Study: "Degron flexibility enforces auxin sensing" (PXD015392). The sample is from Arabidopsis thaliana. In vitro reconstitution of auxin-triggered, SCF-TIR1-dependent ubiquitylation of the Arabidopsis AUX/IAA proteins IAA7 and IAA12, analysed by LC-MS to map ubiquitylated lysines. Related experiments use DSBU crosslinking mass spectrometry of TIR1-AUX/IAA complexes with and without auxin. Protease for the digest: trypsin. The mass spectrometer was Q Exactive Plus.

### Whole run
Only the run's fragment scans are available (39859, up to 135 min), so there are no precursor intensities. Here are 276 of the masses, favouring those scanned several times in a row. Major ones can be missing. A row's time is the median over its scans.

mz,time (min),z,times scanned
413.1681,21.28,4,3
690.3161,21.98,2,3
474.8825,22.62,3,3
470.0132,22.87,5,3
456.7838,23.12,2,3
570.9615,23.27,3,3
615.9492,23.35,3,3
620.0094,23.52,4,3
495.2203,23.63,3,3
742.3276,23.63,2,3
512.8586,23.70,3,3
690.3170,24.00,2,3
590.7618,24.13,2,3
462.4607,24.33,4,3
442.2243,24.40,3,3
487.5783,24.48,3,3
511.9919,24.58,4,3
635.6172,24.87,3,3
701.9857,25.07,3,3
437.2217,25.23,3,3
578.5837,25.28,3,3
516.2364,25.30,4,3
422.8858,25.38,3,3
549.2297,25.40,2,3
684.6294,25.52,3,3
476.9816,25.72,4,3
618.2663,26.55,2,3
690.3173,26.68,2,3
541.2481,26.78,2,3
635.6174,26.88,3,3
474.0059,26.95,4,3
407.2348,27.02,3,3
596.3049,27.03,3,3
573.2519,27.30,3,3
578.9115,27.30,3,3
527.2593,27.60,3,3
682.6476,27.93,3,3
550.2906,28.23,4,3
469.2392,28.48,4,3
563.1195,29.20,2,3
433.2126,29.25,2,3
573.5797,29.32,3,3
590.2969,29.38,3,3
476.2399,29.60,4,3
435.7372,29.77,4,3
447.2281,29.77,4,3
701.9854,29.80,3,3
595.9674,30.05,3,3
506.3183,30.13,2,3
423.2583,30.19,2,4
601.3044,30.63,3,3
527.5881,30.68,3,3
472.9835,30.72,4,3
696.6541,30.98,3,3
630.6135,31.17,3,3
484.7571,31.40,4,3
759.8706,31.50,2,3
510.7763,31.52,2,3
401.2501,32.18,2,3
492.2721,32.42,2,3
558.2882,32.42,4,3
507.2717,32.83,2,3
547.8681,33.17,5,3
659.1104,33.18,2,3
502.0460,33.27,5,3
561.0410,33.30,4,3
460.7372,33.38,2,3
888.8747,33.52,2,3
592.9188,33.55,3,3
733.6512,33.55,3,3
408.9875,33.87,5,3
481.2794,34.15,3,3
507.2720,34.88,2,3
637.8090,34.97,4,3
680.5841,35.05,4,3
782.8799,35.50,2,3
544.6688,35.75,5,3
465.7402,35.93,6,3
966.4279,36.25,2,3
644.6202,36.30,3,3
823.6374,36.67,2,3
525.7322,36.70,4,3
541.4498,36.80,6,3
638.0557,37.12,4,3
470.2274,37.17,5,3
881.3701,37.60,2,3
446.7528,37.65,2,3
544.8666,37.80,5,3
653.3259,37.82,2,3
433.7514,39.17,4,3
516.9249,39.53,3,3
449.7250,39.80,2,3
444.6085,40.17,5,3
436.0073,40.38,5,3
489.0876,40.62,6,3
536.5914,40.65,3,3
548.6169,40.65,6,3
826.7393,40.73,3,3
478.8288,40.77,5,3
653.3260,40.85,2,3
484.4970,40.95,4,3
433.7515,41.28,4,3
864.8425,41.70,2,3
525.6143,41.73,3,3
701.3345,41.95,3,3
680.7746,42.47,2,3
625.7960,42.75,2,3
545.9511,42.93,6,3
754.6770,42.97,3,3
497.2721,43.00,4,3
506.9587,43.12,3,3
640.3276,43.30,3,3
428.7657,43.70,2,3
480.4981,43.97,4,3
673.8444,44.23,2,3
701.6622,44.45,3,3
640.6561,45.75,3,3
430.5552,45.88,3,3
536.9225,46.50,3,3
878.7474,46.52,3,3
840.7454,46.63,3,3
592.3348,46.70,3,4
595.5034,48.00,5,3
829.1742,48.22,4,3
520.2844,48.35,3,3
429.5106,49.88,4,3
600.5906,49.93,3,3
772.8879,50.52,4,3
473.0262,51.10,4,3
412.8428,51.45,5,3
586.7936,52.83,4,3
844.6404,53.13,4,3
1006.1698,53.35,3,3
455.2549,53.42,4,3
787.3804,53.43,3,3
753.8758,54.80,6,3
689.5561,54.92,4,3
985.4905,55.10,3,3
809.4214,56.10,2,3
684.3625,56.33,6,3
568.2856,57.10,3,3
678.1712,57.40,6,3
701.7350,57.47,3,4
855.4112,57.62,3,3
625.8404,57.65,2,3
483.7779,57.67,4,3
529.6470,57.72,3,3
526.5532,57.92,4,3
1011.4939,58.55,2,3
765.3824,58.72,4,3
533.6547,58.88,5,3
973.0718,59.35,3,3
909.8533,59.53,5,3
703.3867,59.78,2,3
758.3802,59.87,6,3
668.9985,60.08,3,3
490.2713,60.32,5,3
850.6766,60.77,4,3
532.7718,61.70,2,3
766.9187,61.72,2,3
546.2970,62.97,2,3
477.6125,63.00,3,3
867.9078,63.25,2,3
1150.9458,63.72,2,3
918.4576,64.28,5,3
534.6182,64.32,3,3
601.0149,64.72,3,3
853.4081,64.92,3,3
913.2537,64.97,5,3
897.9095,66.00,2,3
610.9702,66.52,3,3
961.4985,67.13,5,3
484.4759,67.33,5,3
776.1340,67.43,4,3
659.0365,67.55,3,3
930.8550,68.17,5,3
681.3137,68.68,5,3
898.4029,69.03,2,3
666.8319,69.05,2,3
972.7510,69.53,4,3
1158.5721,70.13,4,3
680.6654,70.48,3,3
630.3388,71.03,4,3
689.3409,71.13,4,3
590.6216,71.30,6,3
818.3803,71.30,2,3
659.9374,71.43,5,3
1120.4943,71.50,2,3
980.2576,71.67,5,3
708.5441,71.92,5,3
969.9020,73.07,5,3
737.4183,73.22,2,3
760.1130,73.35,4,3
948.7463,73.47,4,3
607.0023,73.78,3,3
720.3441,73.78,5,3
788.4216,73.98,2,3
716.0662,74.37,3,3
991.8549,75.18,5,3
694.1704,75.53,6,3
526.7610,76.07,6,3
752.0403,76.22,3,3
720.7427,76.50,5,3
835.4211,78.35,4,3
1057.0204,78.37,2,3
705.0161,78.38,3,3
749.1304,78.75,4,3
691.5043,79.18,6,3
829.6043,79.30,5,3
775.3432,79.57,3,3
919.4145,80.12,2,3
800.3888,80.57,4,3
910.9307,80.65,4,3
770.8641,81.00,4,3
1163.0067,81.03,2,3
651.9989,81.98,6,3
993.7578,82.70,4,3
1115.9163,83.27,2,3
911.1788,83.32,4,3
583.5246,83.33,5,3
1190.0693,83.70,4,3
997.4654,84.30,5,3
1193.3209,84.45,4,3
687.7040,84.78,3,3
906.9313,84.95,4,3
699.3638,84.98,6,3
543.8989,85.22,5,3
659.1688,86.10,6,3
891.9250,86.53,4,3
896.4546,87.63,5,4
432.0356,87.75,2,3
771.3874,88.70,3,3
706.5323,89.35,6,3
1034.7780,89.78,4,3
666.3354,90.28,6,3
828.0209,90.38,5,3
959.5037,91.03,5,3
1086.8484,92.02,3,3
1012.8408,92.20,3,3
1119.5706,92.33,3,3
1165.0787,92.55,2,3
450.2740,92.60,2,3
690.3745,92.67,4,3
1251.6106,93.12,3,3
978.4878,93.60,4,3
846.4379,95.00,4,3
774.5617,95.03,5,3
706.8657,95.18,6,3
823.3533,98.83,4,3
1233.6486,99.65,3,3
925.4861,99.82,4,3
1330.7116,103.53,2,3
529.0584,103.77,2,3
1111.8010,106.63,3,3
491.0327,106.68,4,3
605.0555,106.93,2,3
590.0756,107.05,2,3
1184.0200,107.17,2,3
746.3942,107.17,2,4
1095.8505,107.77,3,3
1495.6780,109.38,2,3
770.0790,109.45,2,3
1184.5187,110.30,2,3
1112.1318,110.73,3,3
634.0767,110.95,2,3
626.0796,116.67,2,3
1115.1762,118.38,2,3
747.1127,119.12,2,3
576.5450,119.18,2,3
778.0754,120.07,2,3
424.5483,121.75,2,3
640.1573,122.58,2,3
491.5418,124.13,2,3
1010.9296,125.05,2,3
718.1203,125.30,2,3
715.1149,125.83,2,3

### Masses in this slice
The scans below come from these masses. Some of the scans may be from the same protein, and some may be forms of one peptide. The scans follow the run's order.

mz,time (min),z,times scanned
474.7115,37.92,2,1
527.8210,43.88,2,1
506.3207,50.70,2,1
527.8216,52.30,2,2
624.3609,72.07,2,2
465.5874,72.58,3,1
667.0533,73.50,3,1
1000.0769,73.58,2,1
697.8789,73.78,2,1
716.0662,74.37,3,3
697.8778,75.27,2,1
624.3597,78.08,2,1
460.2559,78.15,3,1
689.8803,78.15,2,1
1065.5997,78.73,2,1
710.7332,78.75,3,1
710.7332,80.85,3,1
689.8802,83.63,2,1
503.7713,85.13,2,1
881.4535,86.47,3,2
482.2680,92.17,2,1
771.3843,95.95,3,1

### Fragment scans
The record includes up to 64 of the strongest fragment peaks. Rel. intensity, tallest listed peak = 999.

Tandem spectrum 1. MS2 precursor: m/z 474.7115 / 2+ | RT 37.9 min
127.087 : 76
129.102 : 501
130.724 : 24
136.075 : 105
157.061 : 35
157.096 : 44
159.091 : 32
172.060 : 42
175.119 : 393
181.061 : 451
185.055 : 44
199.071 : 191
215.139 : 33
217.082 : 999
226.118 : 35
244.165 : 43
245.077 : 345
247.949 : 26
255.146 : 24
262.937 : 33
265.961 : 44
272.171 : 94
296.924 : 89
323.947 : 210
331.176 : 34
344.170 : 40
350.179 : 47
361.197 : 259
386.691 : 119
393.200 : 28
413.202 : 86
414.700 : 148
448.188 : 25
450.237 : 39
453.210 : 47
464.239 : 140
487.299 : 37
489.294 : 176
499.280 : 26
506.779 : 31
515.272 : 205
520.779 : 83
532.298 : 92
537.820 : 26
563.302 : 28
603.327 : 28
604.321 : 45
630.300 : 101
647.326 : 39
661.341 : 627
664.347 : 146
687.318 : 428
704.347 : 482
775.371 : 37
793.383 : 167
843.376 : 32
Peptide candidates: {"DEGDK(+43.01)WR": "fairly high"}
From: Glutathione S-transferase class-mu 26 kDa isozyme (P08515, Schistosoma japonicum)
Matched peaks:
m/z 159.091: Imm-W
m/z 175.119: y1+
m/z 217.082: a2+
m/z 245.077: b2+
m/z 344.170: y2-NH3+
m/z 361.197: y2+
m/z 515.272: y3-NH3+
m/z 532.298: y3+
m/z 630.300: y4-NH3+
m/z 647.326: y4+
m/z 687.318: y5-NH3+
m/z 704.347: y5+

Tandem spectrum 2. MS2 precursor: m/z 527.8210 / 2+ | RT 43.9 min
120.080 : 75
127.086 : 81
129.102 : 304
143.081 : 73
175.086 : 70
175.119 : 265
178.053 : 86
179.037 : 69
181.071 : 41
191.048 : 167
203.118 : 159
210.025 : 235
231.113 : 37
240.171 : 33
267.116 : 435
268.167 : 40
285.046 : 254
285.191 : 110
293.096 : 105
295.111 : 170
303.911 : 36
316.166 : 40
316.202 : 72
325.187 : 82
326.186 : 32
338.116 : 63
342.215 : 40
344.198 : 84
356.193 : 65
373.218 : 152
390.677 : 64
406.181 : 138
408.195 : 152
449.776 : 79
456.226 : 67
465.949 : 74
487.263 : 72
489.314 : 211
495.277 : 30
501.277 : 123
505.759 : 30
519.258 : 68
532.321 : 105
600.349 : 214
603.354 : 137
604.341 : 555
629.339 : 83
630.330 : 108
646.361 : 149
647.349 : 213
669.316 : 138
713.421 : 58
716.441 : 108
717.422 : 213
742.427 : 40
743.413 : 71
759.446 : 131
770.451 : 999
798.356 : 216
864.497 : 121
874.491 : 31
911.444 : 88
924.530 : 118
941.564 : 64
Peptide candidates: {"(+43.01)-IKGLVQPTR": "medium", "IK(+43.01)GLVQPTR": "very low"}
Too few site-determining ions to place the modification firmly.
From: Glutathione S-transferase class-mu 26 kDa isozyme (P08515, Schistosoma japonicum)
Matched peaks (top candidate):
m/z 129.102: a1+
m/z 175.119: y1+
m/z 268.167: b2-NH3+
m/z 285.191: b2+
m/z 325.187: b3-NH3+
m/z 342.215: b3+
m/z 356.193: y3-NH3+
m/z 373.218: y3+
m/z 449.776: y8++
m/z 501.277: y4+
m/z 600.349: y5+
m/z 770.451: y7+

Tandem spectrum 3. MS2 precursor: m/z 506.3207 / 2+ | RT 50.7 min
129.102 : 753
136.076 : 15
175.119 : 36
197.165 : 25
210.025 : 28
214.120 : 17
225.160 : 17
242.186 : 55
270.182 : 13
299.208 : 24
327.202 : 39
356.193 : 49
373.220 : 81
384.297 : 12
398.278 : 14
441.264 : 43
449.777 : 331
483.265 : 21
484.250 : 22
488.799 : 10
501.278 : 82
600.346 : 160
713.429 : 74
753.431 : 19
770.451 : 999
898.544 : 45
Peptide candidates: {"IKGLVQPTR": "high"}
From: Glutathione S-transferase class-mu 26 kDa isozyme (P08515, Schistosoma japonicum)
Matched peaks:
m/z 175.119: y1+
m/z 225.160: b2-NH3+
m/z 242.186: b2+
m/z 270.182: internal GLV
m/z 299.208: b3+
m/z 356.193: y3-NH3+
m/z 373.220: y3+
m/z 398.278: internal KGLV
m/z 441.264: y8-NH3++
m/z 449.777: y8++
m/z 483.265: y4-H2O+
m/z 484.250: y4-NH3+
m/z 501.278: y4+
m/z 600.346: y5+
m/z 713.429: y6+
m/z 753.431: y7-NH3+
m/z 770.451: y7+
m/z 898.544: y8+

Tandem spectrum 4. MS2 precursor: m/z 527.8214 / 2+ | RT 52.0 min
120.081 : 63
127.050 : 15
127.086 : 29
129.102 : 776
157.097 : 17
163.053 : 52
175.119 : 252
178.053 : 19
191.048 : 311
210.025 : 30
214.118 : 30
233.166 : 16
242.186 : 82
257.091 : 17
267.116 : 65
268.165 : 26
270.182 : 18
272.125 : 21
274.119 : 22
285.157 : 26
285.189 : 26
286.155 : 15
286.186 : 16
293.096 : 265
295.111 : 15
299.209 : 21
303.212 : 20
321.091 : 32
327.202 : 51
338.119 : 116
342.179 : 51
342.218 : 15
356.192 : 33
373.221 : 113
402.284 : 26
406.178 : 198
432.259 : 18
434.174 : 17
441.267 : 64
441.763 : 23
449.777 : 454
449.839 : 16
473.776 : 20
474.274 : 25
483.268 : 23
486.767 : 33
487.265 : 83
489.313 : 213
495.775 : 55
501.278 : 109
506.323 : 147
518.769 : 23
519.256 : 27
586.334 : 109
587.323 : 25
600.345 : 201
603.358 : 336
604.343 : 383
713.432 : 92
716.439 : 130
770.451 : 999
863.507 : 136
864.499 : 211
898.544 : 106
Against scan 3, the neutral mass is about 43.00 Da heavier. Recurring here: scan 3's y1+, y3+, y4+, y5+, y6+, y7+, y8+ and y8++. Moved by the same mass: scan 3's b2+ to 285.189, b3+ to 342.218.
Peptide candidates: {"(+43.01)-IKGLVQPTR": "fairly high"}
From: Glutathione S-transferase class-mu 26 kDa isozyme (P08515, Schistosoma japonicum)
Matched peaks:
m/z 129.102: a1+
m/z 157.097: b1+
m/z 175.119: y1+
m/z 268.165: b2-NH3+
m/z 270.182: internal GLV
m/z 285.189: b2+
m/z 299.209: internal KGL
m/z 342.218: b3+
m/z 356.192: y3-NH3+
m/z 373.221: y3+
m/z 432.259: b8-NH3++
m/z 441.267: y8-NH3++
m/z 449.777: y8++
m/z 483.268: y4-H2O+
m/z 501.278: y4+
m/z 600.345: y5+
m/z 713.432: y6+
m/z 770.451: y7+
m/z 863.507: b8-NH3+
m/z 898.544: y8+

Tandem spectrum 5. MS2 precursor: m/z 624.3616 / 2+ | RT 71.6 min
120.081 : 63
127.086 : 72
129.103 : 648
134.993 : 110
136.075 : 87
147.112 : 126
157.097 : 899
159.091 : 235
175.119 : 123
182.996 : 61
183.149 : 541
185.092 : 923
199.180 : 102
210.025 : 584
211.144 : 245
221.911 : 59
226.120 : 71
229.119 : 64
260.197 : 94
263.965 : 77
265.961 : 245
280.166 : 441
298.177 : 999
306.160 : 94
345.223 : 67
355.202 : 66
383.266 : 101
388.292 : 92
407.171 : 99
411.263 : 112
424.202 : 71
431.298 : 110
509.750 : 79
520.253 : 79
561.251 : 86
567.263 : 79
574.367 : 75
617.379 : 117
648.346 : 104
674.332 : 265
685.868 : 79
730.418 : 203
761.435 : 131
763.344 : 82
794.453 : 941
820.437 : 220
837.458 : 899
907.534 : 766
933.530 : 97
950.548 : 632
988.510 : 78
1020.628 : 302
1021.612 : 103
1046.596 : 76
Peptide candidates: {"SPILGYWK(+43.01)IK": "fairly high"}
From: Glutathione S-transferase class-mu 26 kDa isozyme (P08515, Schistosoma japonicum)
Matched peaks:
m/z 129.103: y1-H2O+
m/z 136.075: Imm-Y
m/z 147.112: y1+
m/z 157.097: a2+
m/z 159.091: Imm-W
m/z 183.149: internal PI-CO
m/z 185.092: b2+
m/z 211.144: internal PI
m/z 260.197: y2+
m/z 280.166: b3-H2O+
m/z 298.177: b3+
m/z 383.266: a4+
m/z 407.171: internal GYW
m/z 411.263: b4+
m/z 431.298: y3+
m/z 520.253: internal LGYW
m/z 617.379: y4+
m/z 820.437: y6-NH3+
m/z 837.458: y6+
m/z 933.530: y7-NH3+
m/z 950.548: y7+
m/z 988.510: b8+
m/z 1046.596: y8-NH3+

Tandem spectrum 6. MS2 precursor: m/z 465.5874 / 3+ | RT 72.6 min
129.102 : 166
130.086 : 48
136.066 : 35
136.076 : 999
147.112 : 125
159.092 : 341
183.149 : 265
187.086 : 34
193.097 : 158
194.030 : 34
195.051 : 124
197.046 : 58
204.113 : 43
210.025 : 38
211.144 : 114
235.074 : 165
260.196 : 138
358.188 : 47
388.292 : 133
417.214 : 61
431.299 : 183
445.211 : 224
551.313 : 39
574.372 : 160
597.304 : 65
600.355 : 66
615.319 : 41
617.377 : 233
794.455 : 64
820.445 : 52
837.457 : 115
Against scan 5, this peptide measures about 147.03 Da heavier. The peaks in common include that scan's y1+, y2+, y3+, y4+ and y6+. Moved by the same mass: scan 5's b3+ to 445.211 (b4+ here).
Peptide candidates: {"M(+15.99)SPILGYWK(+43.01)IK": "fairly high"}
From: Glutathione S-transferase class-mu 26 kDa isozyme (P08515, Schistosoma japonicum)
Matched peaks:
m/z 129.102: y1-H2O+
m/z 130.086: y1-NH3+
m/z 136.076: Imm-Y
m/z 147.112: y1+
m/z 159.092: Imm-W
m/z 183.149: internal PI-CO
m/z 211.144: internal PI
m/z 235.074: b2+
m/z 260.196: y2+
m/z 358.188: internal WK(+43.01)
m/z 417.214: a4+
m/z 431.299: y3+
m/z 445.211: b4+
m/z 597.304: b6-H2O+
m/z 600.355: y4-NH3+
m/z 615.319: b6+
m/z 617.377: y4+
m/z 820.445: y6-NH3+
m/z 837.457: y6+

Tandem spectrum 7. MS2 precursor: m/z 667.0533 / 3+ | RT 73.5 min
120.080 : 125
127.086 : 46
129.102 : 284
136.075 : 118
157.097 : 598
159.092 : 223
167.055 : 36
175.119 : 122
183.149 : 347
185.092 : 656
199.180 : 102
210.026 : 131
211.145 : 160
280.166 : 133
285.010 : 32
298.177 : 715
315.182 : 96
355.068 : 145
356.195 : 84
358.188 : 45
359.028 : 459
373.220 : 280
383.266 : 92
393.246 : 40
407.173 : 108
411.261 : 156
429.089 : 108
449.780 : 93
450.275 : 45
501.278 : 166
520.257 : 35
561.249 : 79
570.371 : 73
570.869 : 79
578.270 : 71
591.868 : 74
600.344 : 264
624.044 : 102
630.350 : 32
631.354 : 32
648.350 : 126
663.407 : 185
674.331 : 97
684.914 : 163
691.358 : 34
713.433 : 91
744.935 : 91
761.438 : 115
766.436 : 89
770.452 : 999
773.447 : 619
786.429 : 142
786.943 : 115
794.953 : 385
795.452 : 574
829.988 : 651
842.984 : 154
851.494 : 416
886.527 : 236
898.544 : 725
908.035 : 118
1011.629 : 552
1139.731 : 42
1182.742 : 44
Relative to scan 5, this peptide measures about 751.43 Da heavier. Shared peaks include that scan's b2+, b3+ and b4+. Moved by the same mass: that scan's y1+ to 898.544 (y8+ here), y2+ to 1011.629 (y9+ here), y3+ to 1182.742 (y10+ here).
Peptide candidates: {"SPILGYWK(+43.01)IKGLVQPTR": "fairly high"}
From: Glutathione S-transferase class-mu 26 kDa isozyme (P08515, Schistosoma japonicum)
Matched peaks:
m/z 136.075: Imm-Y
m/z 157.097: a2+
m/z 159.092: Imm-W
m/z 175.119: y1+
m/z 183.149: internal PI-CO
m/z 185.092: b2+
m/z 211.145: internal PI
m/z 280.166: b3-H2O+
m/z 298.177: b3+
m/z 356.195: y3-NH3+
m/z 358.188: internal WK(+43.01)
m/z 373.220: y3+
m/z 383.266: a4+
m/z 393.246: b4-H2O+
m/z 407.173: internal GYW
m/z 411.261: b4+
m/z 449.780: y8++
m/z 450.275: b5-H2O+
m/z 501.278: y4+
m/z 520.257: internal LGYW
m/z 578.270: internal GYWK(+43.01)
m/z 591.868: y10++
m/z 600.344: y5+
m/z 631.354: b6+
m/z 684.914: y11++
m/z 713.433: y6+
m/z 766.436: y12++
m/z 770.452: y7+
m/z 786.429: y13-NH3++
m/z 794.953: y13++
m/z 795.452: y13++ iso1
m/z 842.984: y14-NH3++
m/z 851.494: y14++
m/z 898.544: y8+
m/z 908.035: y15++
m/z 1011.629: y9+
m/z 1182.742: y10+

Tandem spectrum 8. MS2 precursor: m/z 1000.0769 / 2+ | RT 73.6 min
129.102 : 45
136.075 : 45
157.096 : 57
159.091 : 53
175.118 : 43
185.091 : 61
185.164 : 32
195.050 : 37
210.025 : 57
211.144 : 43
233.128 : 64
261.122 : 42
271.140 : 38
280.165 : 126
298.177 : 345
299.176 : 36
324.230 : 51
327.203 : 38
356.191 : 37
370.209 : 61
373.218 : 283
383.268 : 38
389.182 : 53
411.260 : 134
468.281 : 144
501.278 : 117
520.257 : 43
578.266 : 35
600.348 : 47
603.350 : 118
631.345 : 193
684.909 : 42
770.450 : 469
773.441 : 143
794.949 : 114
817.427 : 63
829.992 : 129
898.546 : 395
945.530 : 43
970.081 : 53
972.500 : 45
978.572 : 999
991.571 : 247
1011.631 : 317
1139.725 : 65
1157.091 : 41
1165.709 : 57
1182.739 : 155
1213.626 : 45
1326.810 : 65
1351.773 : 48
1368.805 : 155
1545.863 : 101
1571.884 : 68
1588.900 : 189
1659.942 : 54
Same neutral mass as scan 7, at another charge and at about the same time. Shared peaks include scan 7's y4+, y5+, y7+, y8+, y9+, y10+, y11++ and y13++.
Peptide candidates: {"SPILGYWK(+43.01)IKGLVQPTR": "fairly high"}
From: Glutathione S-transferase class-mu 26 kDa isozyme (P08515, Schistosoma japonicum)
Matched peaks:
m/z 136.075: Imm-Y
m/z 157.096: a2+
m/z 159.091: Imm-W
m/z 175.118: y1+
m/z 185.091: b2+
m/z 211.144: internal PI
m/z 280.165: b3-H2O+
m/z 298.177: b3+
m/z 324.230: internal PIL
m/z 356.191: y3-NH3+
m/z 373.218: y3+
m/z 383.268: a4+
m/z 411.260: b4+
m/z 468.281: b5+
m/z 501.278: y4+
m/z 520.257: internal LGYW
m/z 600.348: y5+
m/z 603.350: a6+
m/z 631.345: b6+
m/z 684.909: y11++
m/z 770.450: y7+
m/z 794.949: y13++
m/z 817.427: b7+
m/z 898.546: y8+
m/z 991.571: prec-NH3++
m/z 1011.631: y9+
m/z 1165.709: y10-NH3+
m/z 1182.739: y10+
m/z 1351.773: y11-NH3+
m/z 1368.805: y11+
m/z 1571.884: y13-NH3+
m/z 1588.900: y13+

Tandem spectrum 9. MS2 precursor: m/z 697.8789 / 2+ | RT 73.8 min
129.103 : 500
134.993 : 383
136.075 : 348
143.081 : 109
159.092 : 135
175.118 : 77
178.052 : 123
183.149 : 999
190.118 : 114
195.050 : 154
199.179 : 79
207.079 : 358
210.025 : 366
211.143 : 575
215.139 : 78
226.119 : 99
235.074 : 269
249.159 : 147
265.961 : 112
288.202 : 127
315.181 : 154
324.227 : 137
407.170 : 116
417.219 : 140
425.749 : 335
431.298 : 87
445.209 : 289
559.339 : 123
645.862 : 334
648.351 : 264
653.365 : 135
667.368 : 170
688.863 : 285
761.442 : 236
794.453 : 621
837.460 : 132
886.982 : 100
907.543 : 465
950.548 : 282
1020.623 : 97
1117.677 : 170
Peptide candidates: {"(+43.01)-M(+15.99)SPILGYWKIK": "very low", "M(+15.99)SPILGYWK(+43.01)IK": "very low"}
Too few site-determining ions to place the modification firmly.
From: Glutathione S-transferase class-mu 26 kDa isozyme (P08515, Schistosoma japonicum), if the peptide is right
Matched peaks (top candidate):
m/z 129.103: y1-H2O+
m/z 136.075: Imm-Y
m/z 159.092: Imm-W
m/z 324.227: internal PIL
m/z 407.170: internal GYW
m/z 559.339: y9++
m/z 688.863: prec-H2O++
m/z 794.453: y6+
m/z 907.543: y7+
m/z 1020.623: y8+
m/z 1117.677: y9+

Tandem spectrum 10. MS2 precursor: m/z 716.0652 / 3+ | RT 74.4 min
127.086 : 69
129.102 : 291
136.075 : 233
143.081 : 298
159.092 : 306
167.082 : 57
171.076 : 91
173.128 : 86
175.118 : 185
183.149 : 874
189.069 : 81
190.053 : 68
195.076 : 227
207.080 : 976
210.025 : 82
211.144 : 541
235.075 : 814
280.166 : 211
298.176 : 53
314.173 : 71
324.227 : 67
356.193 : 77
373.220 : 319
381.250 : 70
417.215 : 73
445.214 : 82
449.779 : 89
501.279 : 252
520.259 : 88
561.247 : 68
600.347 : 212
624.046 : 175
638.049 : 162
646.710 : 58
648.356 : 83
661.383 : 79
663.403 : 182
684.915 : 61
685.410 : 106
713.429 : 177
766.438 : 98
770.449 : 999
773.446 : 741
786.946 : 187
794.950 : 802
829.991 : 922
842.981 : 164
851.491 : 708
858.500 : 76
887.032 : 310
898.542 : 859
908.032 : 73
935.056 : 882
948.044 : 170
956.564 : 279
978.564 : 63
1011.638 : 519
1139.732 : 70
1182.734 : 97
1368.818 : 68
Relative to scan 6, this peptide measures about 751.43 Da heavier. Recurring here: that scan's b2+ and b4+. Moved by the same mass: scan 6's y1+ to 898.542 (y8+ here), y2+ to 1011.638 (y9+ here), y3+ to 1182.734 (y10+ here), y4+ to 1368.818 (y11+ here).
Peptide candidates: {"M(+15.99)SPILGYWK(+43.01)IKGLVQPTR": "fairly high"}
From: Glutathione S-transferase class-mu 26 kDa isozyme (P08515, Schistosoma japonicum)
Matched peaks:
m/z 136.075: Imm-Y
m/z 159.092: Imm-W
m/z 171.076: b2-CH4SO+
m/z 175.118: y1+
m/z 183.149: internal PI-CO
m/z 207.080: a2+
m/z 211.144: internal PI
m/z 235.075: b2+
m/z 280.166: internal SPI-H2O
m/z 298.176: internal SPI
m/z 324.227: internal PIL
m/z 356.193: y3-NH3+
m/z 373.220: y3+
m/z 381.250: internal PILG
m/z 417.215: a4+
m/z 445.214: b4+
m/z 449.779: y8++
m/z 501.279: y4+
m/z 520.259: internal LGYW
m/z 600.347: y5+
m/z 638.049: y16+++
m/z 684.915: y11++
m/z 713.429: y6+
m/z 766.438: y12++
m/z 770.449: y7+
m/z 794.950: y13++
m/z 842.981: y14-NH3++
m/z 851.491: y14++
m/z 898.542: y8+
m/z 908.032: y15++
m/z 948.044: y16-NH3++
m/z 956.564: y16++
m/z 1011.638: y9+
m/z 1182.734: y10+
m/z 1368.818: y11+

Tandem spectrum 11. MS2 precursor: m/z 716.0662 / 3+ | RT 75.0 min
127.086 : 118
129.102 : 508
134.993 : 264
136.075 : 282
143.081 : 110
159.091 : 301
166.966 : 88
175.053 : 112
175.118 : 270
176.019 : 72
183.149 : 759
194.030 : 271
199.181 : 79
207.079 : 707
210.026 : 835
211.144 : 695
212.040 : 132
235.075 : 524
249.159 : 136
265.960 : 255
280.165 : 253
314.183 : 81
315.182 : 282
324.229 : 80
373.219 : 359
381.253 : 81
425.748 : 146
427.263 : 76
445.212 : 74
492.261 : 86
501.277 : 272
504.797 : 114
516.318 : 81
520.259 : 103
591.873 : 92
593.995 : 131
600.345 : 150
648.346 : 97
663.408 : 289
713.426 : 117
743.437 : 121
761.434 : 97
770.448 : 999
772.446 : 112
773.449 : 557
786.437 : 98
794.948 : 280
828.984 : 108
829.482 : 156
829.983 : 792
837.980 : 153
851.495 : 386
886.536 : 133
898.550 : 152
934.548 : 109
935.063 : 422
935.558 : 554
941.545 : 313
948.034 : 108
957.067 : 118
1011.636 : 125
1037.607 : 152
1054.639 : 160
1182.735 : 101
The same precursor as scan 10. A modification may sit on another residue here, which would move the fragments between the two sites. Recurring here: that scan's y3+, y4+, y5+, y6+, y7+, y10+, y13++ and y14++.
Peptide candidates: {"M(+15.99)SPILGYWKIK(+43.01)GLVQPTR": "low", "(+43.01)-M(+15.99)SPILGYWKIKGLVQPTR": "very low", "M(+15.99)SPILGYWK(+43.01)IKGLVQPTR": "very low"}
Too few site-determining ions to place the modification firmly.
From: Glutathione S-transferase class-mu 26 kDa isozyme (P08515, Schistosoma japonicum)
Matched peaks (top candidate):
m/z 136.075: Imm-Y
m/z 159.091: Imm-W
m/z 175.118: y1+
m/z 207.079: a2+
m/z 235.075: b2+
m/z 324.229: internal PIL
m/z 373.219: y3+
m/z 445.212: b4+
m/z 501.277: y4+
m/z 591.873: y10++
m/z 600.345: y5+
m/z 713.426: y6+
m/z 770.448: y7+
m/z 786.437: y13-NH3++
m/z 794.948: y13++
m/z 851.495: y14++
m/z 941.545: y8+
m/z 948.034: y16-NH3++
m/z 1037.607: y9-NH3+
m/z 1054.639: y9+
m/z 1182.735: y10+

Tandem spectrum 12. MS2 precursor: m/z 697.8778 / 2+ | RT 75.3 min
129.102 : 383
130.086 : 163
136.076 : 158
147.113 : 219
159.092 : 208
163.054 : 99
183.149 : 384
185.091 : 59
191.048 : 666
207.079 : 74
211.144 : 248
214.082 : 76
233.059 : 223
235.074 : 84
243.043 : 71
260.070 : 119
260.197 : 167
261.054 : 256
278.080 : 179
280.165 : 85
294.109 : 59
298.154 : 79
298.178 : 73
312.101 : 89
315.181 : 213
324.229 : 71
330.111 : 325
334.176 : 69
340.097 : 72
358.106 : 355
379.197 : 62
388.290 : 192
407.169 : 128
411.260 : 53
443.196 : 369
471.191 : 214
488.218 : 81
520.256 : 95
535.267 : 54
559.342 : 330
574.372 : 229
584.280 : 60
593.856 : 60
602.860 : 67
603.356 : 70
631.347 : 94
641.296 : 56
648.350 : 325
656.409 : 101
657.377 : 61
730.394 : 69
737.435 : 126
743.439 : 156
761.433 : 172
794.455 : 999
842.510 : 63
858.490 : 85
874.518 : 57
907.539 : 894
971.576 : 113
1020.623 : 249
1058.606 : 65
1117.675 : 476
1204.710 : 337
Peptide candidates: {"(+43.01)-M(+15.99)SPILGYWKIK": "fairly high"}
From: Glutathione S-transferase class-mu 26 kDa isozyme (P08515, Schistosoma japonicum)
Matched peaks:
m/z 129.102: y1-H2O+
m/z 130.086: y1-NH3+
m/z 136.076: Imm-Y
m/z 147.113: y1+
m/z 159.092: Imm-W
m/z 163.054: a1+
m/z 183.149: internal PI-CO
m/z 185.091: internal SP
m/z 191.048: b1+
m/z 211.144: internal PI
m/z 214.082: b2-CH4SO+
m/z 260.070: b2-H2O+
m/z 260.197: y2+
m/z 278.080: b2+
m/z 280.165: internal SPI-H2O
m/z 298.178: internal SPI
m/z 315.181: internal WK
m/z 324.229: internal PIL
m/z 334.176: internal LGY
m/z 388.290: y3+
m/z 407.169: internal GYW
m/z 411.260: internal SPIL
m/z 488.218: b4+
m/z 520.256: internal LGYW
m/z 535.267: internal GYWK
m/z 559.342: y9++
m/z 574.372: y4+
m/z 593.856: y10-H2O++
m/z 602.860: y10++
m/z 603.356: y10++ iso1
m/z 730.394: internal PILGYW
m/z 737.435: y5+
m/z 794.455: y6+
m/z 907.539: y7+
m/z 1020.623: y8+
m/z 1117.675: y9+
m/z 1204.710: y10+

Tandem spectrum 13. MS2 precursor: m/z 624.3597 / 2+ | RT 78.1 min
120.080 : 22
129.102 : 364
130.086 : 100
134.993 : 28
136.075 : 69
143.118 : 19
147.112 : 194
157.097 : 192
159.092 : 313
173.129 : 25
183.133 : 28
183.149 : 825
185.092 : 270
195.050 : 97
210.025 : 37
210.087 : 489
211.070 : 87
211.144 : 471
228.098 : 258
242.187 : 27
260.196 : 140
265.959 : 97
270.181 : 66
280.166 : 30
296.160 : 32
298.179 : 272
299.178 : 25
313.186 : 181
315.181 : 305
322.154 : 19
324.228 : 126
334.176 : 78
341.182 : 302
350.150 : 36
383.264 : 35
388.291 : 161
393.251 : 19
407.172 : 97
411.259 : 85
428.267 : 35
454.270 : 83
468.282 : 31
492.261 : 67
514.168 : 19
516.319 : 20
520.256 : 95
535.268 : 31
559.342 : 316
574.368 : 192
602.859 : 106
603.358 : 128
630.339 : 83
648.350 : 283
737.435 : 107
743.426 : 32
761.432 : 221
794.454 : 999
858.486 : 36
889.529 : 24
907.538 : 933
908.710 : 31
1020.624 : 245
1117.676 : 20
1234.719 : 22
Relative to scan 12, this peptide measures about 147.04 Da lighter. The peaks in common include scan 12's y3+, y4+, y5+, y6+, y7+, y8+, y9+ and y9++. Moved by the same mass: that scan's b4+ to 341.182 (b3+ here).
Peptide candidates: {"(+43.01)-SPILGYWKIK": "fairly high"}
From: Glutathione S-transferase class-mu 26 kDa isozyme (P08515, Schistosoma japonicum)
Matched peaks:
m/z 129.102: y1-H2O+
m/z 130.086: y1-NH3+
m/z 136.075: Imm-Y
m/z 147.112: y1+
m/z 159.092: Imm-W
m/z 183.149: internal PI-CO
m/z 210.087: b2-H2O+
m/z 211.144: internal PI
m/z 228.098: b2+
m/z 242.187: y2-H2O+
m/z 260.196: y2+
m/z 313.186: a3+
m/z 315.181: internal WK
m/z 322.154: internal YW-CO
m/z 324.228: internal PIL
m/z 334.176: internal LGY
m/z 341.182: b3+
m/z 350.150: internal YW
m/z 388.291: y3+
m/z 407.172: internal GYW
m/z 428.267: internal WKI
m/z 454.270: b4+
m/z 520.256: internal LGYW
m/z 535.268: internal GYWK
m/z 559.342: y9++
m/z 574.368: y4+
m/z 737.435: y5+
m/z 794.454: y6+
m/z 907.538: y7+
m/z 1020.624: y8+
m/z 1117.676: y9+

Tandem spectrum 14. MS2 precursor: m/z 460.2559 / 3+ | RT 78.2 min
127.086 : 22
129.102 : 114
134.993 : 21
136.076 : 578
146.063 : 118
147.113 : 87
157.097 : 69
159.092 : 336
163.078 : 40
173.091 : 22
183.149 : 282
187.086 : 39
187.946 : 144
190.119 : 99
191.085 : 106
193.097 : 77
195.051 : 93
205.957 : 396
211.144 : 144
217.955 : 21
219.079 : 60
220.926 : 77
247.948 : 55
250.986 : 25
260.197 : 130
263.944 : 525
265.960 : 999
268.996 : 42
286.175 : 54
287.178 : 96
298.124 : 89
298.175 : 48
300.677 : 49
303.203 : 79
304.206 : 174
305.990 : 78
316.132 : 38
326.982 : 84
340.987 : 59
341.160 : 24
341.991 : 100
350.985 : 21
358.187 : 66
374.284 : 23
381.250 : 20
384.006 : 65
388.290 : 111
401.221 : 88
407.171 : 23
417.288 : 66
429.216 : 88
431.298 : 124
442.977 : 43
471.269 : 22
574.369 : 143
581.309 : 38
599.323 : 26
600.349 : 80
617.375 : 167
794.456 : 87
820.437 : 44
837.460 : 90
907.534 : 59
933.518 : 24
Relative to scan 6, this peptide measures about 15.99 Da lighter. Recurring here: that scan's y1+, y2+, y3+, y4+ and y6+. Shifted by that mass: that scan's b2+ to 219.079, b4+ to 429.216, b6+ to 599.323.
Peptide candidates: {"MSPILGYWK(+43.01)IK": "fairly high"}
From: Glutathione S-transferase class-mu 26 kDa isozyme (P08515, Schistosoma japonicum)
Matched peaks:
m/z 129.102: y1-H2O+
m/z 136.076: Imm-Y
m/z 147.113: y1+
m/z 159.092: Imm-W
m/z 191.085: a2+
m/z 219.079: b2+
m/z 260.197: y2+
m/z 298.124: b3-H2O+
m/z 298.175: internal SPI
m/z 300.677: y4-NH3++
m/z 316.132: b3+
m/z 381.250: internal PILG
m/z 401.221: a4+
m/z 407.171: internal GYW
m/z 429.216: b4+
m/z 431.298: y3+
m/z 471.269: internal WK(+43.01)I
m/z 581.309: b6-H2O+
m/z 599.323: b6+
m/z 600.349: y4-NH3+
m/z 617.375: y4+
m/z 820.437: y6-NH3+
m/z 837.460: y6+
m/z 933.518: y7-NH3+

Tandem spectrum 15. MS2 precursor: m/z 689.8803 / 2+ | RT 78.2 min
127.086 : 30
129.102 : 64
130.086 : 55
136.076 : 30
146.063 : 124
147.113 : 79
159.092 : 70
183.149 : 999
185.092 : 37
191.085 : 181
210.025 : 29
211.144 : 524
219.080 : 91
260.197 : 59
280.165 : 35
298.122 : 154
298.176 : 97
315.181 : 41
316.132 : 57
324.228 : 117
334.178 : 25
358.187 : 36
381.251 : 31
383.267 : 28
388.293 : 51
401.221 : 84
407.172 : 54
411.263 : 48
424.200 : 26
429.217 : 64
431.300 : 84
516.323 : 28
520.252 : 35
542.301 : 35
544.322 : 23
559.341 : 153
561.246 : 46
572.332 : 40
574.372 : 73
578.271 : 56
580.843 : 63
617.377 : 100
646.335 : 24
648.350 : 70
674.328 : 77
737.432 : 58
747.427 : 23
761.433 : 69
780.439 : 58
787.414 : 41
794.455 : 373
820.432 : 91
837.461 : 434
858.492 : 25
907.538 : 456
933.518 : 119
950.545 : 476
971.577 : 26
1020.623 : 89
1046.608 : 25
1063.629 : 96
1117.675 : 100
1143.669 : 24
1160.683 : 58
Same neutral mass as scan 14, at another charge and at about the same time. The peaks in common include scan 14's b2+, b3+, b4+, y1+, y2+, y3+, y4+ and y6+.
Peptide candidates: {"MSPILGYWK(+43.01)IK": "fairly high"}
From: Glutathione S-transferase class-mu 26 kDa isozyme (P08515, Schistosoma japonicum)
Matched peaks:
m/z 129.102: y1-H2O+
m/z 130.086: y1-NH3+
m/z 136.076: Imm-Y
m/z 147.113: y1+
m/z 159.092: Imm-W
m/z 191.085: a2+
m/z 219.080: b2+
m/z 260.197: y2+
m/z 280.165: internal SPI-H2O
m/z 298.122: b3-H2O+
m/z 298.176: internal SPI
m/z 316.132: b3+
m/z 324.228: internal PIL
m/z 334.178: internal LGY
m/z 381.251: internal PILG
m/z 401.221: a4+
m/z 407.172: internal GYW
m/z 411.263: internal SPIL
m/z 429.217: b4+
m/z 431.300: y3+
m/z 520.252: internal LGYW
m/z 542.301: b5+
m/z 572.332: y9-NH3++
m/z 578.271: internal GYWK(+43.01)
m/z 580.843: y9++
m/z 617.377: y4+
m/z 780.439: y5+
m/z 820.432: y6-NH3+
m/z 837.461: y6+
m/z 933.518: y7-NH3+
m/z 950.545: y7+
m/z 1046.608: y8-NH3+
m/z 1063.629: y8+
m/z 1160.683: y9+

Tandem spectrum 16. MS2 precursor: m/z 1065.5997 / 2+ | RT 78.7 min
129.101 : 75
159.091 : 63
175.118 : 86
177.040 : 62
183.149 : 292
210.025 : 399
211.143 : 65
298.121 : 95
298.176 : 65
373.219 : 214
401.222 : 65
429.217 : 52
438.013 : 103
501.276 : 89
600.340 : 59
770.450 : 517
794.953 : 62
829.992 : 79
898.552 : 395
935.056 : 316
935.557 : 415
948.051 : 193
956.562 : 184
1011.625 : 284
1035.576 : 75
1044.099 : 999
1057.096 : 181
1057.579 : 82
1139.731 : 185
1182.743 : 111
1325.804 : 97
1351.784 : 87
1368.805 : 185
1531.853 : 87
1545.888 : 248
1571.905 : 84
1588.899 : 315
Against scan 10, this peptide measures about 15.99 Da lighter. Shared peaks include scan 10's y5+, y7+, y8+, y9+, y10+, y11+, y13++ and y16++. Shifted by that mass: scan 10's b4+ to 429.217.
Peptide candidates: {"MSPILGYWK(+43.01)IKGLVQPTR": "fairly high"}
From: Glutathione S-transferase class-mu 26 kDa isozyme (P08515, Schistosoma japonicum)
Matched peaks:
m/z 159.091: Imm-W
m/z 175.118: y1+
m/z 183.149: internal PI-CO
m/z 211.143: internal PI
m/z 298.121: b3-H2O+
m/z 298.176: internal SPI
m/z 373.219: y3+
m/z 401.222: a4+
m/z 429.217: b4+
m/z 501.276: y4+
m/z 600.340: y5+
m/z 770.450: y7+
m/z 794.953: y13++
m/z 898.552: y8+
m/z 948.051: y16-NH3++
m/z 956.562: y16++
m/z 1011.625: y9+
m/z 1057.096: prec-NH3++
m/z 1182.743: y10+
m/z 1351.784: y11-NH3+
m/z 1368.805: y11+
m/z 1531.853: y12+
m/z 1588.899: y13+

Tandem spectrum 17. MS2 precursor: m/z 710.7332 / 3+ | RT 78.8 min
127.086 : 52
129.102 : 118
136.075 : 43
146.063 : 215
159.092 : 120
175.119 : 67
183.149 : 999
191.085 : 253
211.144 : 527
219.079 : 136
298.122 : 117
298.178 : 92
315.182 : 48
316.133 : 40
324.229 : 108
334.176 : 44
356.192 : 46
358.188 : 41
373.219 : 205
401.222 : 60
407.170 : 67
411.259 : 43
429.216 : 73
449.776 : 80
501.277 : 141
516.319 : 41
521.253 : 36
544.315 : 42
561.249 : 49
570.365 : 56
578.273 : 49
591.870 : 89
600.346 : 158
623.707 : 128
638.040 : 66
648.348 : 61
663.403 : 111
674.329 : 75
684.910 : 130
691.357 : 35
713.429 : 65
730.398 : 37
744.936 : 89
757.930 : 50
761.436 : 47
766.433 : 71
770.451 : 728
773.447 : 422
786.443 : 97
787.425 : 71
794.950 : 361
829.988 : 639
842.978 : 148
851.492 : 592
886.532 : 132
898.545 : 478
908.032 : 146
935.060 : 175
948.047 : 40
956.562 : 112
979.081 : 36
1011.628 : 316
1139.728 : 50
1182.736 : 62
Same neutral mass as scan 16, in a different charge state and at about the same time. Recurring here: scan 16's y4+, y5+, y7+, y8+, y9+, y10+, y13++ and y16++.
Peptide candidates: {"MSPILGYWK(+43.01)IKGLVQPTR": "medium"}
From: Glutathione S-transferase class-mu 26 kDa isozyme (P08515, Schistosoma japonicum), if the peptide is right
Matched peaks:
m/z 136.075: Imm-Y
m/z 159.092: Imm-W
m/z 175.119: y1+
m/z 183.149: internal PI-CO
m/z 191.085: a2+
m/z 211.144: internal PI
m/z 219.079: b2+
m/z 298.122: b3-H2O+
m/z 298.178: internal SPI
m/z 316.133: b3+
m/z 324.229: internal PIL
m/z 334.176: internal LGY
m/z 356.192: y3-NH3+
m/z 358.188: internal WK(+43.01)
m/z 373.219: y3+
m/z 401.222: a4+
m/z 407.170: internal GYW
m/z 411.259: internal SPIL
m/z 429.216: b4+
m/z 449.776: y8++
m/z 501.277: y4+
m/z 521.253: internal YWK(+43.01)
m/z 544.315: internal PILGY
m/z 578.273: internal GYWK(+43.01)
m/z 591.870: y10++
m/z 600.346: y5+
m/z 638.040: y16+++
m/z 684.910: y11++
m/z 713.429: y6+
m/z 757.930: y12-NH3++
m/z 766.433: y12++
m/z 770.451: y7+
m/z 786.443: y13-NH3++
m/z 794.950: y13++
m/z 842.978: y14-NH3++
m/z 851.492: y14++
m/z 898.545: y8+
m/z 908.032: y15++
m/z 948.047: y16-NH3++
m/z 956.562: y16++
m/z 1011.628: y9+
m/z 1182.736: y10+

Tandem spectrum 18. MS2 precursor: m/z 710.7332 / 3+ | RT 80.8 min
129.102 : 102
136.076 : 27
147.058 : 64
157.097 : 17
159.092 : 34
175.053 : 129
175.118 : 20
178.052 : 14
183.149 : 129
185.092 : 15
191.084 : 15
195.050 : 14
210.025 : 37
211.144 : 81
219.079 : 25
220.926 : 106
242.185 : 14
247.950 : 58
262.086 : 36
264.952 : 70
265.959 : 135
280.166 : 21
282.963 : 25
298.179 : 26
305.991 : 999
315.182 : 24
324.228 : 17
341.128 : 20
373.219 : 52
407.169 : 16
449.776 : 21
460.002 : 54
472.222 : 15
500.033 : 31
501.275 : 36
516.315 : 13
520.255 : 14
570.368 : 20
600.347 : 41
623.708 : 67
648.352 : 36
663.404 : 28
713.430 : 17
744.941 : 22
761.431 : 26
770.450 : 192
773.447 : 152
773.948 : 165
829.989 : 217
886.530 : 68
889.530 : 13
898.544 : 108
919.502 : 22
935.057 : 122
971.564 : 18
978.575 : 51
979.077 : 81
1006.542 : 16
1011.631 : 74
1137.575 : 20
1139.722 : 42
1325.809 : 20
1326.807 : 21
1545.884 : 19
The same neutral mass as scan 16, at another charge, but 2 min later. A modification may sit on another residue here, which would move the fragments between the two sites. Shared peaks include scan 16's y1+, y3+, y4+, y5+, y7+, y8+ and y9+.
Peptide candidates: {"(+43.01)-MSPILGYWKIKGLVQPTR": "fairly high"}
From: Glutathione S-transferase class-mu 26 kDa isozyme (P08515, Schistosoma japonicum)
Matched peaks:
m/z 136.076: Imm-Y
m/z 147.058: a1+
m/z 159.092: Imm-W
m/z 175.053: b1+
m/z 175.118: y1+
m/z 262.086: b2+
m/z 324.228: internal PIL
m/z 341.128: b3-H2O+
m/z 373.219: y3+
m/z 407.169: internal GYW
m/z 449.776: y8++
m/z 472.222: b4+
m/z 501.275: y4+
m/z 520.255: internal LGYW
m/z 570.368: y10++
m/z 600.347: y5+
m/z 623.708: y16+++
m/z 663.404: y11++
m/z 713.430: y6+
m/z 744.941: y12++
m/z 770.450: y7+
m/z 773.447: y13++
m/z 773.948: y13++ iso1
m/z 829.989: y14++
m/z 886.530: y15++
m/z 898.544: y8+
m/z 919.502: b16-NH3++
m/z 935.057: y16++
m/z 978.575: y17++
m/z 979.077: y17++ iso1
m/z 1011.631: y9+
m/z 1139.722: y10+
m/z 1325.809: y11+
m/z 1326.807: y11+ iso1
m/z 1545.884: y13+

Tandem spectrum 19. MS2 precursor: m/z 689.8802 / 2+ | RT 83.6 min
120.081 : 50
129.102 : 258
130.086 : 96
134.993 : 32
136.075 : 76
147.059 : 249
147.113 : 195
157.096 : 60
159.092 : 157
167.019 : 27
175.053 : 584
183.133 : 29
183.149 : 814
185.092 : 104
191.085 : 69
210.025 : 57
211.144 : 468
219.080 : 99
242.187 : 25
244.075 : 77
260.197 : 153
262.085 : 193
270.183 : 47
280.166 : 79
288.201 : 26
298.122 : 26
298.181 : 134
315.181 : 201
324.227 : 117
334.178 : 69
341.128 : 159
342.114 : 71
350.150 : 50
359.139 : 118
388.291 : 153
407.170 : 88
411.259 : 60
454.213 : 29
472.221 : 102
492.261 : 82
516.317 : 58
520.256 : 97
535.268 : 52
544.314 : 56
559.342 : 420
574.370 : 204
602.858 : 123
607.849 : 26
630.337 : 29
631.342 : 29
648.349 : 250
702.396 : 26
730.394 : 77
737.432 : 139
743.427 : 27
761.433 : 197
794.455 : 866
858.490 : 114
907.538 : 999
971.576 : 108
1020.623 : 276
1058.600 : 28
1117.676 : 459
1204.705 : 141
Compared with scan 12, this peptide measures about 16.00 Da lighter. Recurring here: that scan's y5+, y6+, y7+, y8+, y9+, y9++, y10+ and y10++. Moved by the same mass: that scan's b1+ to 175.053, b2+ to 262.085, b4+ to 472.221.
Peptide candidates: {"(+43.01)-MSPILGYWKIK": "fairly high"}
From: Glutathione S-transferase class-mu 26 kDa isozyme (P08515, Schistosoma japonicum)
Matched peaks:
m/z 129.102: y1-H2O+
m/z 130.086: y1-NH3+
m/z 136.075: Imm-Y
m/z 147.059: a1+
m/z 147.113: y1+
m/z 157.096: internal SP-CO
m/z 159.092: Imm-W
m/z 175.053: b1+
m/z 183.149: internal PI-CO
m/z 185.092: internal SP
m/z 211.144: internal PI
m/z 242.187: y2-H2O+
m/z 244.075: b2-H2O+
m/z 260.197: y2+
m/z 262.085: b2+
m/z 315.181: internal WK
m/z 324.227: internal PIL
m/z 334.178: internal LGY
m/z 341.128: b3-H2O+
m/z 350.150: internal YW
m/z 359.139: b3+
m/z 388.291: y3+
m/z 407.170: internal GYW
m/z 411.259: internal SPIL
m/z 454.213: b4-H2O+
m/z 472.221: b4+
m/z 520.256: internal LGYW
m/z 535.268: internal GYWK
m/z 544.314: internal PILGY
m/z 559.342: y9++
m/z 574.370: y4+
m/z 602.858: y10++
m/z 730.394: internal PILGYW
m/z 737.432: y5+
m/z 794.455: y6+
m/z 907.538: y7+
m/z 1020.623: y8+
m/z 1117.676: y9+
m/z 1204.705: y10+

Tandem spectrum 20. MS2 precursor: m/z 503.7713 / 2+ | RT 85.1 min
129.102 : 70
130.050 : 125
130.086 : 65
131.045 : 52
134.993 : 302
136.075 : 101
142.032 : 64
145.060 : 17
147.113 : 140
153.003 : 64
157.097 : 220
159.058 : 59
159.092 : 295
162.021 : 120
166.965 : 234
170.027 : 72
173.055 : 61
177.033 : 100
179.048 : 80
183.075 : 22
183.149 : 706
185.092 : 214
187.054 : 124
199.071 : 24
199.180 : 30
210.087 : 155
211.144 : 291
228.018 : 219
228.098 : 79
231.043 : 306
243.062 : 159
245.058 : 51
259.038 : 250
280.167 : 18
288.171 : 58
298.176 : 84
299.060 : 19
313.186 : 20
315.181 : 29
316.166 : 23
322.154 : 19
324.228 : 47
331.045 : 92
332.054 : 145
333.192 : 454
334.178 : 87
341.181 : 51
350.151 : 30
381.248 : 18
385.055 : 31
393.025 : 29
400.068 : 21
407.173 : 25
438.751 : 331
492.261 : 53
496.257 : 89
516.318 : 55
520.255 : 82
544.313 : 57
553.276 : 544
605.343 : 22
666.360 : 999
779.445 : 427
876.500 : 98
Against scan 13, the neutral mass is about 241.18 Da lighter. The peaks in common include that scan's b2+, b3+ and y1+. Shifted by that mass: scan 13's y4+ to 333.192 (y2+ here), y5+ to 496.257 (y3+ here), y6+ to 553.276 (y4+ here), y7+ to 666.360 (y5+ here), y8+ to 779.445 (y6+ here).
Peptide candidates: {"(+43.01)-SPILGYWK": "fairly high"}
From: Glutathione S-transferase class-mu 26 kDa isozyme (P08515, Schistosoma japonicum)
Matched peaks:
m/z 129.102: y1-H2O+
m/z 130.086: y1-NH3+
m/z 131.045: b1+
m/z 136.075: Imm-Y
m/z 147.113: y1+
m/z 159.092: Imm-W
m/z 183.149: internal PI-CO
m/z 210.087: b2-H2O+
m/z 211.144: internal PI
m/z 228.098: b2+
m/z 313.186: a3+
m/z 315.181: y2-H2O+
m/z 316.166: y2-NH3+
m/z 322.154: internal YW-CO
m/z 324.228: internal PIL
m/z 333.192: y2+
m/z 334.178: internal LGY
m/z 341.181: b3+
m/z 350.151: internal YW
m/z 381.248: internal PILG
m/z 407.173: internal GYW
m/z 438.751: y7++
m/z 496.257: y3+
m/z 520.255: internal LGYW
m/z 544.313: internal PILGY
m/z 553.276: y4+
m/z 666.360: y5+
m/z 779.445: y6+
m/z 876.500: y7+

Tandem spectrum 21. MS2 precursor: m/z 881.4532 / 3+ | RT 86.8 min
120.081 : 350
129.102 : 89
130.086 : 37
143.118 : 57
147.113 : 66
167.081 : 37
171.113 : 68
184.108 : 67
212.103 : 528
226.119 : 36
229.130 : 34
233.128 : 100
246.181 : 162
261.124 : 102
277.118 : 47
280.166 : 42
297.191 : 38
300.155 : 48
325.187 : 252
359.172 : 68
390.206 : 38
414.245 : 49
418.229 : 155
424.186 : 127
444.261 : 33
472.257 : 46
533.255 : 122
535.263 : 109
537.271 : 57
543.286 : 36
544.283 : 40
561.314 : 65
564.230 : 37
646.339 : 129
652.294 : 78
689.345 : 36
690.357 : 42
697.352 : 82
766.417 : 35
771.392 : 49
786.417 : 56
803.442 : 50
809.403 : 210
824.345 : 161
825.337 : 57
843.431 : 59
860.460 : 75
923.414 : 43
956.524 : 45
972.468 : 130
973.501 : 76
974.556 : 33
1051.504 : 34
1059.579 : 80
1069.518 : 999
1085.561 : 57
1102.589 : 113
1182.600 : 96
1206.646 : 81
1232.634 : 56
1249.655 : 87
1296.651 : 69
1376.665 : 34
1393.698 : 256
Peptide candidates: {"NKK(+43.01)FELGLEFPNLPYYIDGDVK": "medium", "NK(+43.01)KFELGLEFPNLPYYIDGDVK": "very low"}
Too few site-determining ions to place the modification firmly.
From: Glutathione S-transferase class-mu 26 kDa isozyme (P08515, Schistosoma japonicum)
Matched peaks (top candidate):
m/z 120.081: Imm-F
m/z 129.102: y1-H2O+
m/z 130.086: y1-NH3+
m/z 143.118: internal LG-CO
m/z 147.113: y1+
m/z 171.113: internal LG
m/z 184.108: internal PN-CO
m/z 212.103: internal PN
m/z 226.119: b2-NH3+
m/z 233.128: internal PY-CO
m/z 246.181: y2+
m/z 261.124: internal PY
m/z 277.118: internal FE
m/z 300.155: internal ELG
m/z 325.187: internal PNL
m/z 359.172: internal FPN
m/z 414.245: b3+
m/z 418.229: y4+
m/z 424.186: internal PYY
m/z 472.257: internal FPNL
m/z 533.255: y5+
m/z 535.263: y9++
m/z 537.271: internal LPYY
m/z 543.286: b9-NH3++
m/z 544.283: b4-NH3+
m/z 561.314: b4+
m/z 646.339: y6+
m/z 652.294: internal PYYID
m/z 690.357: b5+
m/z 697.352: y12++
m/z 786.417: b6-NH3+
m/z 803.442: b6+
m/z 809.403: y7+
m/z 843.431: b7-NH3+
m/z 860.460: b7+
m/z 956.524: b8-NH3+
m/z 972.468: y8+
m/z 1051.504: y9-H2O+
m/z 1069.518: y9+
m/z 1085.561: b9-NH3+
m/z 1102.589: b9+
m/z 1182.600: y10+
m/z 1232.634: b10-NH3+
m/z 1249.655: b10+
m/z 1296.651: y11+
m/z 1376.665: y12-NH3+
m/z 1393.698: y12+

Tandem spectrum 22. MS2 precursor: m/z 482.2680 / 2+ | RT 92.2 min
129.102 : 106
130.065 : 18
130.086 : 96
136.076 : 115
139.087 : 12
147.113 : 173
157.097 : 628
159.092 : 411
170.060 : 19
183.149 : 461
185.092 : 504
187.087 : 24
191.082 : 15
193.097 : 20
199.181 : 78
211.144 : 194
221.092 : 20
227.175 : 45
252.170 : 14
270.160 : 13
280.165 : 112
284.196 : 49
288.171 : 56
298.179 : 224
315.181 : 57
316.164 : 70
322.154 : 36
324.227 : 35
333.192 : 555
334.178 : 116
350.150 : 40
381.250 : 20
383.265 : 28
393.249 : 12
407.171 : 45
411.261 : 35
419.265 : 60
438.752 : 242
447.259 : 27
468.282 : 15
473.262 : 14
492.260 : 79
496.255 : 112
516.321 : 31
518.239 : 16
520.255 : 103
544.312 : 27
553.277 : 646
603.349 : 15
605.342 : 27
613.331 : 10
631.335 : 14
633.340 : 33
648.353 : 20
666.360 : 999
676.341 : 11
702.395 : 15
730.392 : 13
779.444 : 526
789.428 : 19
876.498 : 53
Relative to scan 20, the neutral mass is about 43.01 Da lighter. Recurring here: that scan's y1+, y2+, y3+, y4+, y5+, y6+, y7+ and y7++. Shifted by that mass: scan 20's b2+ to 185.092, b3+ to 298.179.
Peptide candidates: {"SPILGYWK": "high"}
From: Glutathione S-transferase class-mu 26 kDa isozyme (P08515, Schistosoma japonicum)
Matched peaks:
m/z 129.102: y1-H2O+
m/z 130.086: y1-NH3+
m/z 136.076: Imm-Y
m/z 147.113: y1+
m/z 157.097: a2+
m/z 159.092: Imm-W
m/z 183.149: internal PI-CO
m/z 185.092: b2+
m/z 193.097: internal GY-CO
m/z 199.181: internal IL-CO
m/z 211.144: internal PI
m/z 221.092: internal GY
m/z 227.175: internal IL
m/z 280.165: b3-H2O+
m/z 284.196: internal ILG
m/z 298.179: b3+
m/z 315.181: y2-H2O+
m/z 316.164: y2-NH3+
m/z 322.154: internal YW-CO
m/z 324.227: internal PIL
m/z 333.192: y2+
m/z 334.178: internal LGY
m/z 350.150: internal YW
m/z 381.250: internal PILG
m/z 383.265: a4+
m/z 393.249: b4-H2O+
m/z 407.171: internal GYW
m/z 411.261: b4+
m/z 438.752: y7++
m/z 447.259: internal ILGY
m/z 468.282: b5+
m/z 473.262: prec-H2O++
m/z 496.255: y3+
m/z 520.255: internal LGYW
m/z 544.312: internal PILGY
m/z 553.277: y4+
m/z 613.331: b6-H2O+
m/z 666.360: y5+
m/z 730.392: internal PILGYW
m/z 779.444: y6+
m/z 876.498: y7+

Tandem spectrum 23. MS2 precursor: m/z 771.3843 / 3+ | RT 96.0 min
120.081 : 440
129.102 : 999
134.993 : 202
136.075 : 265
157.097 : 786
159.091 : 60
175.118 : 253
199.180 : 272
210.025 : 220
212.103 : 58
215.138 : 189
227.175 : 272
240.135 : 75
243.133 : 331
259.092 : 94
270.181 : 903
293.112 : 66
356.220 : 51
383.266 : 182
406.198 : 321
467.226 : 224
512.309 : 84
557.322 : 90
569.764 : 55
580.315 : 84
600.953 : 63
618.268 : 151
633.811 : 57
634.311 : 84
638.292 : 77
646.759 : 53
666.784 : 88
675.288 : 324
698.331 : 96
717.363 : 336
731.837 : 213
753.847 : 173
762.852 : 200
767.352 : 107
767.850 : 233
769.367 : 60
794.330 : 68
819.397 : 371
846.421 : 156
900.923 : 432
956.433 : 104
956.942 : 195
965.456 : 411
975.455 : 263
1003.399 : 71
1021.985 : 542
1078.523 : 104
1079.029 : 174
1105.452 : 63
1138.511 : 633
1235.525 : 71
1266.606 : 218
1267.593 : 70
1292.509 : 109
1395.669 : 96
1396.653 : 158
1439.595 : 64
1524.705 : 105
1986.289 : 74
Peptide candidates: {"(+43.01)-LLLEYLEEKYEEHLYER": "fairly high"}
From: Glutathione S-transferase class-mu 26 kDa isozyme (P08515, Schistosoma japonicum)
Matched peaks:
m/z 129.102: a1+
m/z 136.075: Imm-Y
m/z 157.097: b1+
m/z 175.118: y1+
m/z 199.180: internal LL-CO
m/z 215.138: internal LE-CO
m/z 227.175: internal LL
m/z 243.133: internal LE
m/z 259.092: internal EE
m/z 270.181: b2+
m/z 293.112: internal EY
m/z 356.220: internal LLE
m/z 383.266: b3+
m/z 406.198: internal LEY
m/z 467.226: y3+
m/z 512.309: b4+
m/z 569.764: y8++
m/z 580.315: y4+
m/z 633.811: y9++
m/z 634.311: y9++ iso1
m/z 698.331: y10++
m/z 717.363: y5+
m/z 753.847: y11-H2O++
m/z 762.852: y11++
m/z 819.397: y12++
m/z 846.421: y6+
m/z 900.923: y13++
m/z 956.433: y14-H2O++
m/z 956.942: y14-NH3++
m/z 965.456: y14++
m/z 975.455: y7+
m/z 1021.985: y15++
m/z 1078.523: y16++
m/z 1079.029: y16++ iso1
m/z 1138.511: y8+
m/z 1266.606: y9+
m/z 1395.669: y10+
m/z 1524.705: y11+

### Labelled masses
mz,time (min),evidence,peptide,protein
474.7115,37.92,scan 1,DEGDK(+43.01)WR,Glutathione S-transferase class-mu 26 kDa isozyme (P08515)
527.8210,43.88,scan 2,(+43.01)-IKGLVQPTR (site uncertain),Glutathione S-transferase class-mu 26 kDa isozyme (P08515)
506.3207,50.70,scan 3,IKGLVQPTR,Glutathione S-transferase class-mu 26 kDa isozyme (P08515)
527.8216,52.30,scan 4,(+43.01)-IKGLVQPTR,Glutathione S-transferase class-mu 26 kDa isozyme (P08515)
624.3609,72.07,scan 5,SPILGYWK(+43.01)IK,Glutathione S-transferase class-mu 26 kDa isozyme (P08515)
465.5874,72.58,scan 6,M(+15.99)SPILGYWK(+43.01)IK,Glutathione S-transferase class-mu 26 kDa isozyme (P08515)
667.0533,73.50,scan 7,SPILGYWK(+43.01)IKGLVQPTR,Glutathione S-transferase class-mu 26 kDa isozyme (P08515)
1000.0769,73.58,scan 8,SPILGYWK(+43.01)IKGLVQPTR,Glutathione S-transferase class-mu 26 kDa isozyme (P08515)
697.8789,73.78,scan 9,(+43.01)-M(+15.99)SPILGYWKIK (only a guess),"Glutathione S-transferase class-mu 26 kDa isozyme (P08515), if the peptide is right"
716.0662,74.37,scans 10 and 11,M(+15.99)SPILGYWK(+43.01)IKGLVQPTR,Glutathione S-transferase class-mu 26 kDa isozyme (P08515)
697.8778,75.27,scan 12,(+43.01)-M(+15.99)SPILGYWKIK,Glutathione S-transferase class-mu 26 kDa isozyme (P08515)
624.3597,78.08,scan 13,(+43.01)-SPILGYWKIK,Glutathione S-transferase class-mu 26 kDa isozyme (P08515)
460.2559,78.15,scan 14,MSPILGYWK(+43.01)IK,Glutathione S-transferase class-mu 26 kDa isozyme (P08515)
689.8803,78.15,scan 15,MSPILGYWK(+43.01)IK,Glutathione S-transferase class-mu 26 kDa isozyme (P08515)
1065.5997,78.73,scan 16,MSPILGYWK(+43.01)IKGLVQPTR,Glutathione S-transferase class-mu 26 kDa isozyme (P08515)
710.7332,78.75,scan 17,MSPILGYWK(+43.01)IKGLVQPTR (uncertain),"Glutathione S-transferase class-mu 26 kDa isozyme (P08515), if the peptide is right"
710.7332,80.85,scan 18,(+43.01)-MSPILGYWKIKGLVQPTR,Glutathione S-transferase class-mu 26 kDa isozyme (P08515)
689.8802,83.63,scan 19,(+43.01)-MSPILGYWKIK,Glutathione S-transferase class-mu 26 kDa isozyme (P08515)
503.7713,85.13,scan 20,(+43.01)-SPILGYWK,Glutathione S-transferase class-mu 26 kDa isozyme (P08515)
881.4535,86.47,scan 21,NKK(+43.01)FELGLEFPNLPYYIDGDVK (site uncertain),Glutathione S-transferase class-mu 26 kDa isozyme (P08515)
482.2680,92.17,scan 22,SPILGYWK,Glutathione S-transferase class-mu 26 kDa isozyme (P08515)
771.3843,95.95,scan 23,(+43.01)-LLLEYLEEKYEEHLYER,Glutathione S-transferase class-mu 26 kDa isozyme (P08515)

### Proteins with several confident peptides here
- Scans 1, 2, 3, 4, 5, 6, 7, 8, 10, 11, 12, 13, 14, 15, 16, 18, 19, 20, 21, 22 and 23: 9 peptides of Glutathione S-transferase class-mu 26 kDa isozyme (P08515, Schistosoma japonicum). These scans cover residues 1-64 of its 218 residues. Scans 9 and 17 may belong here too.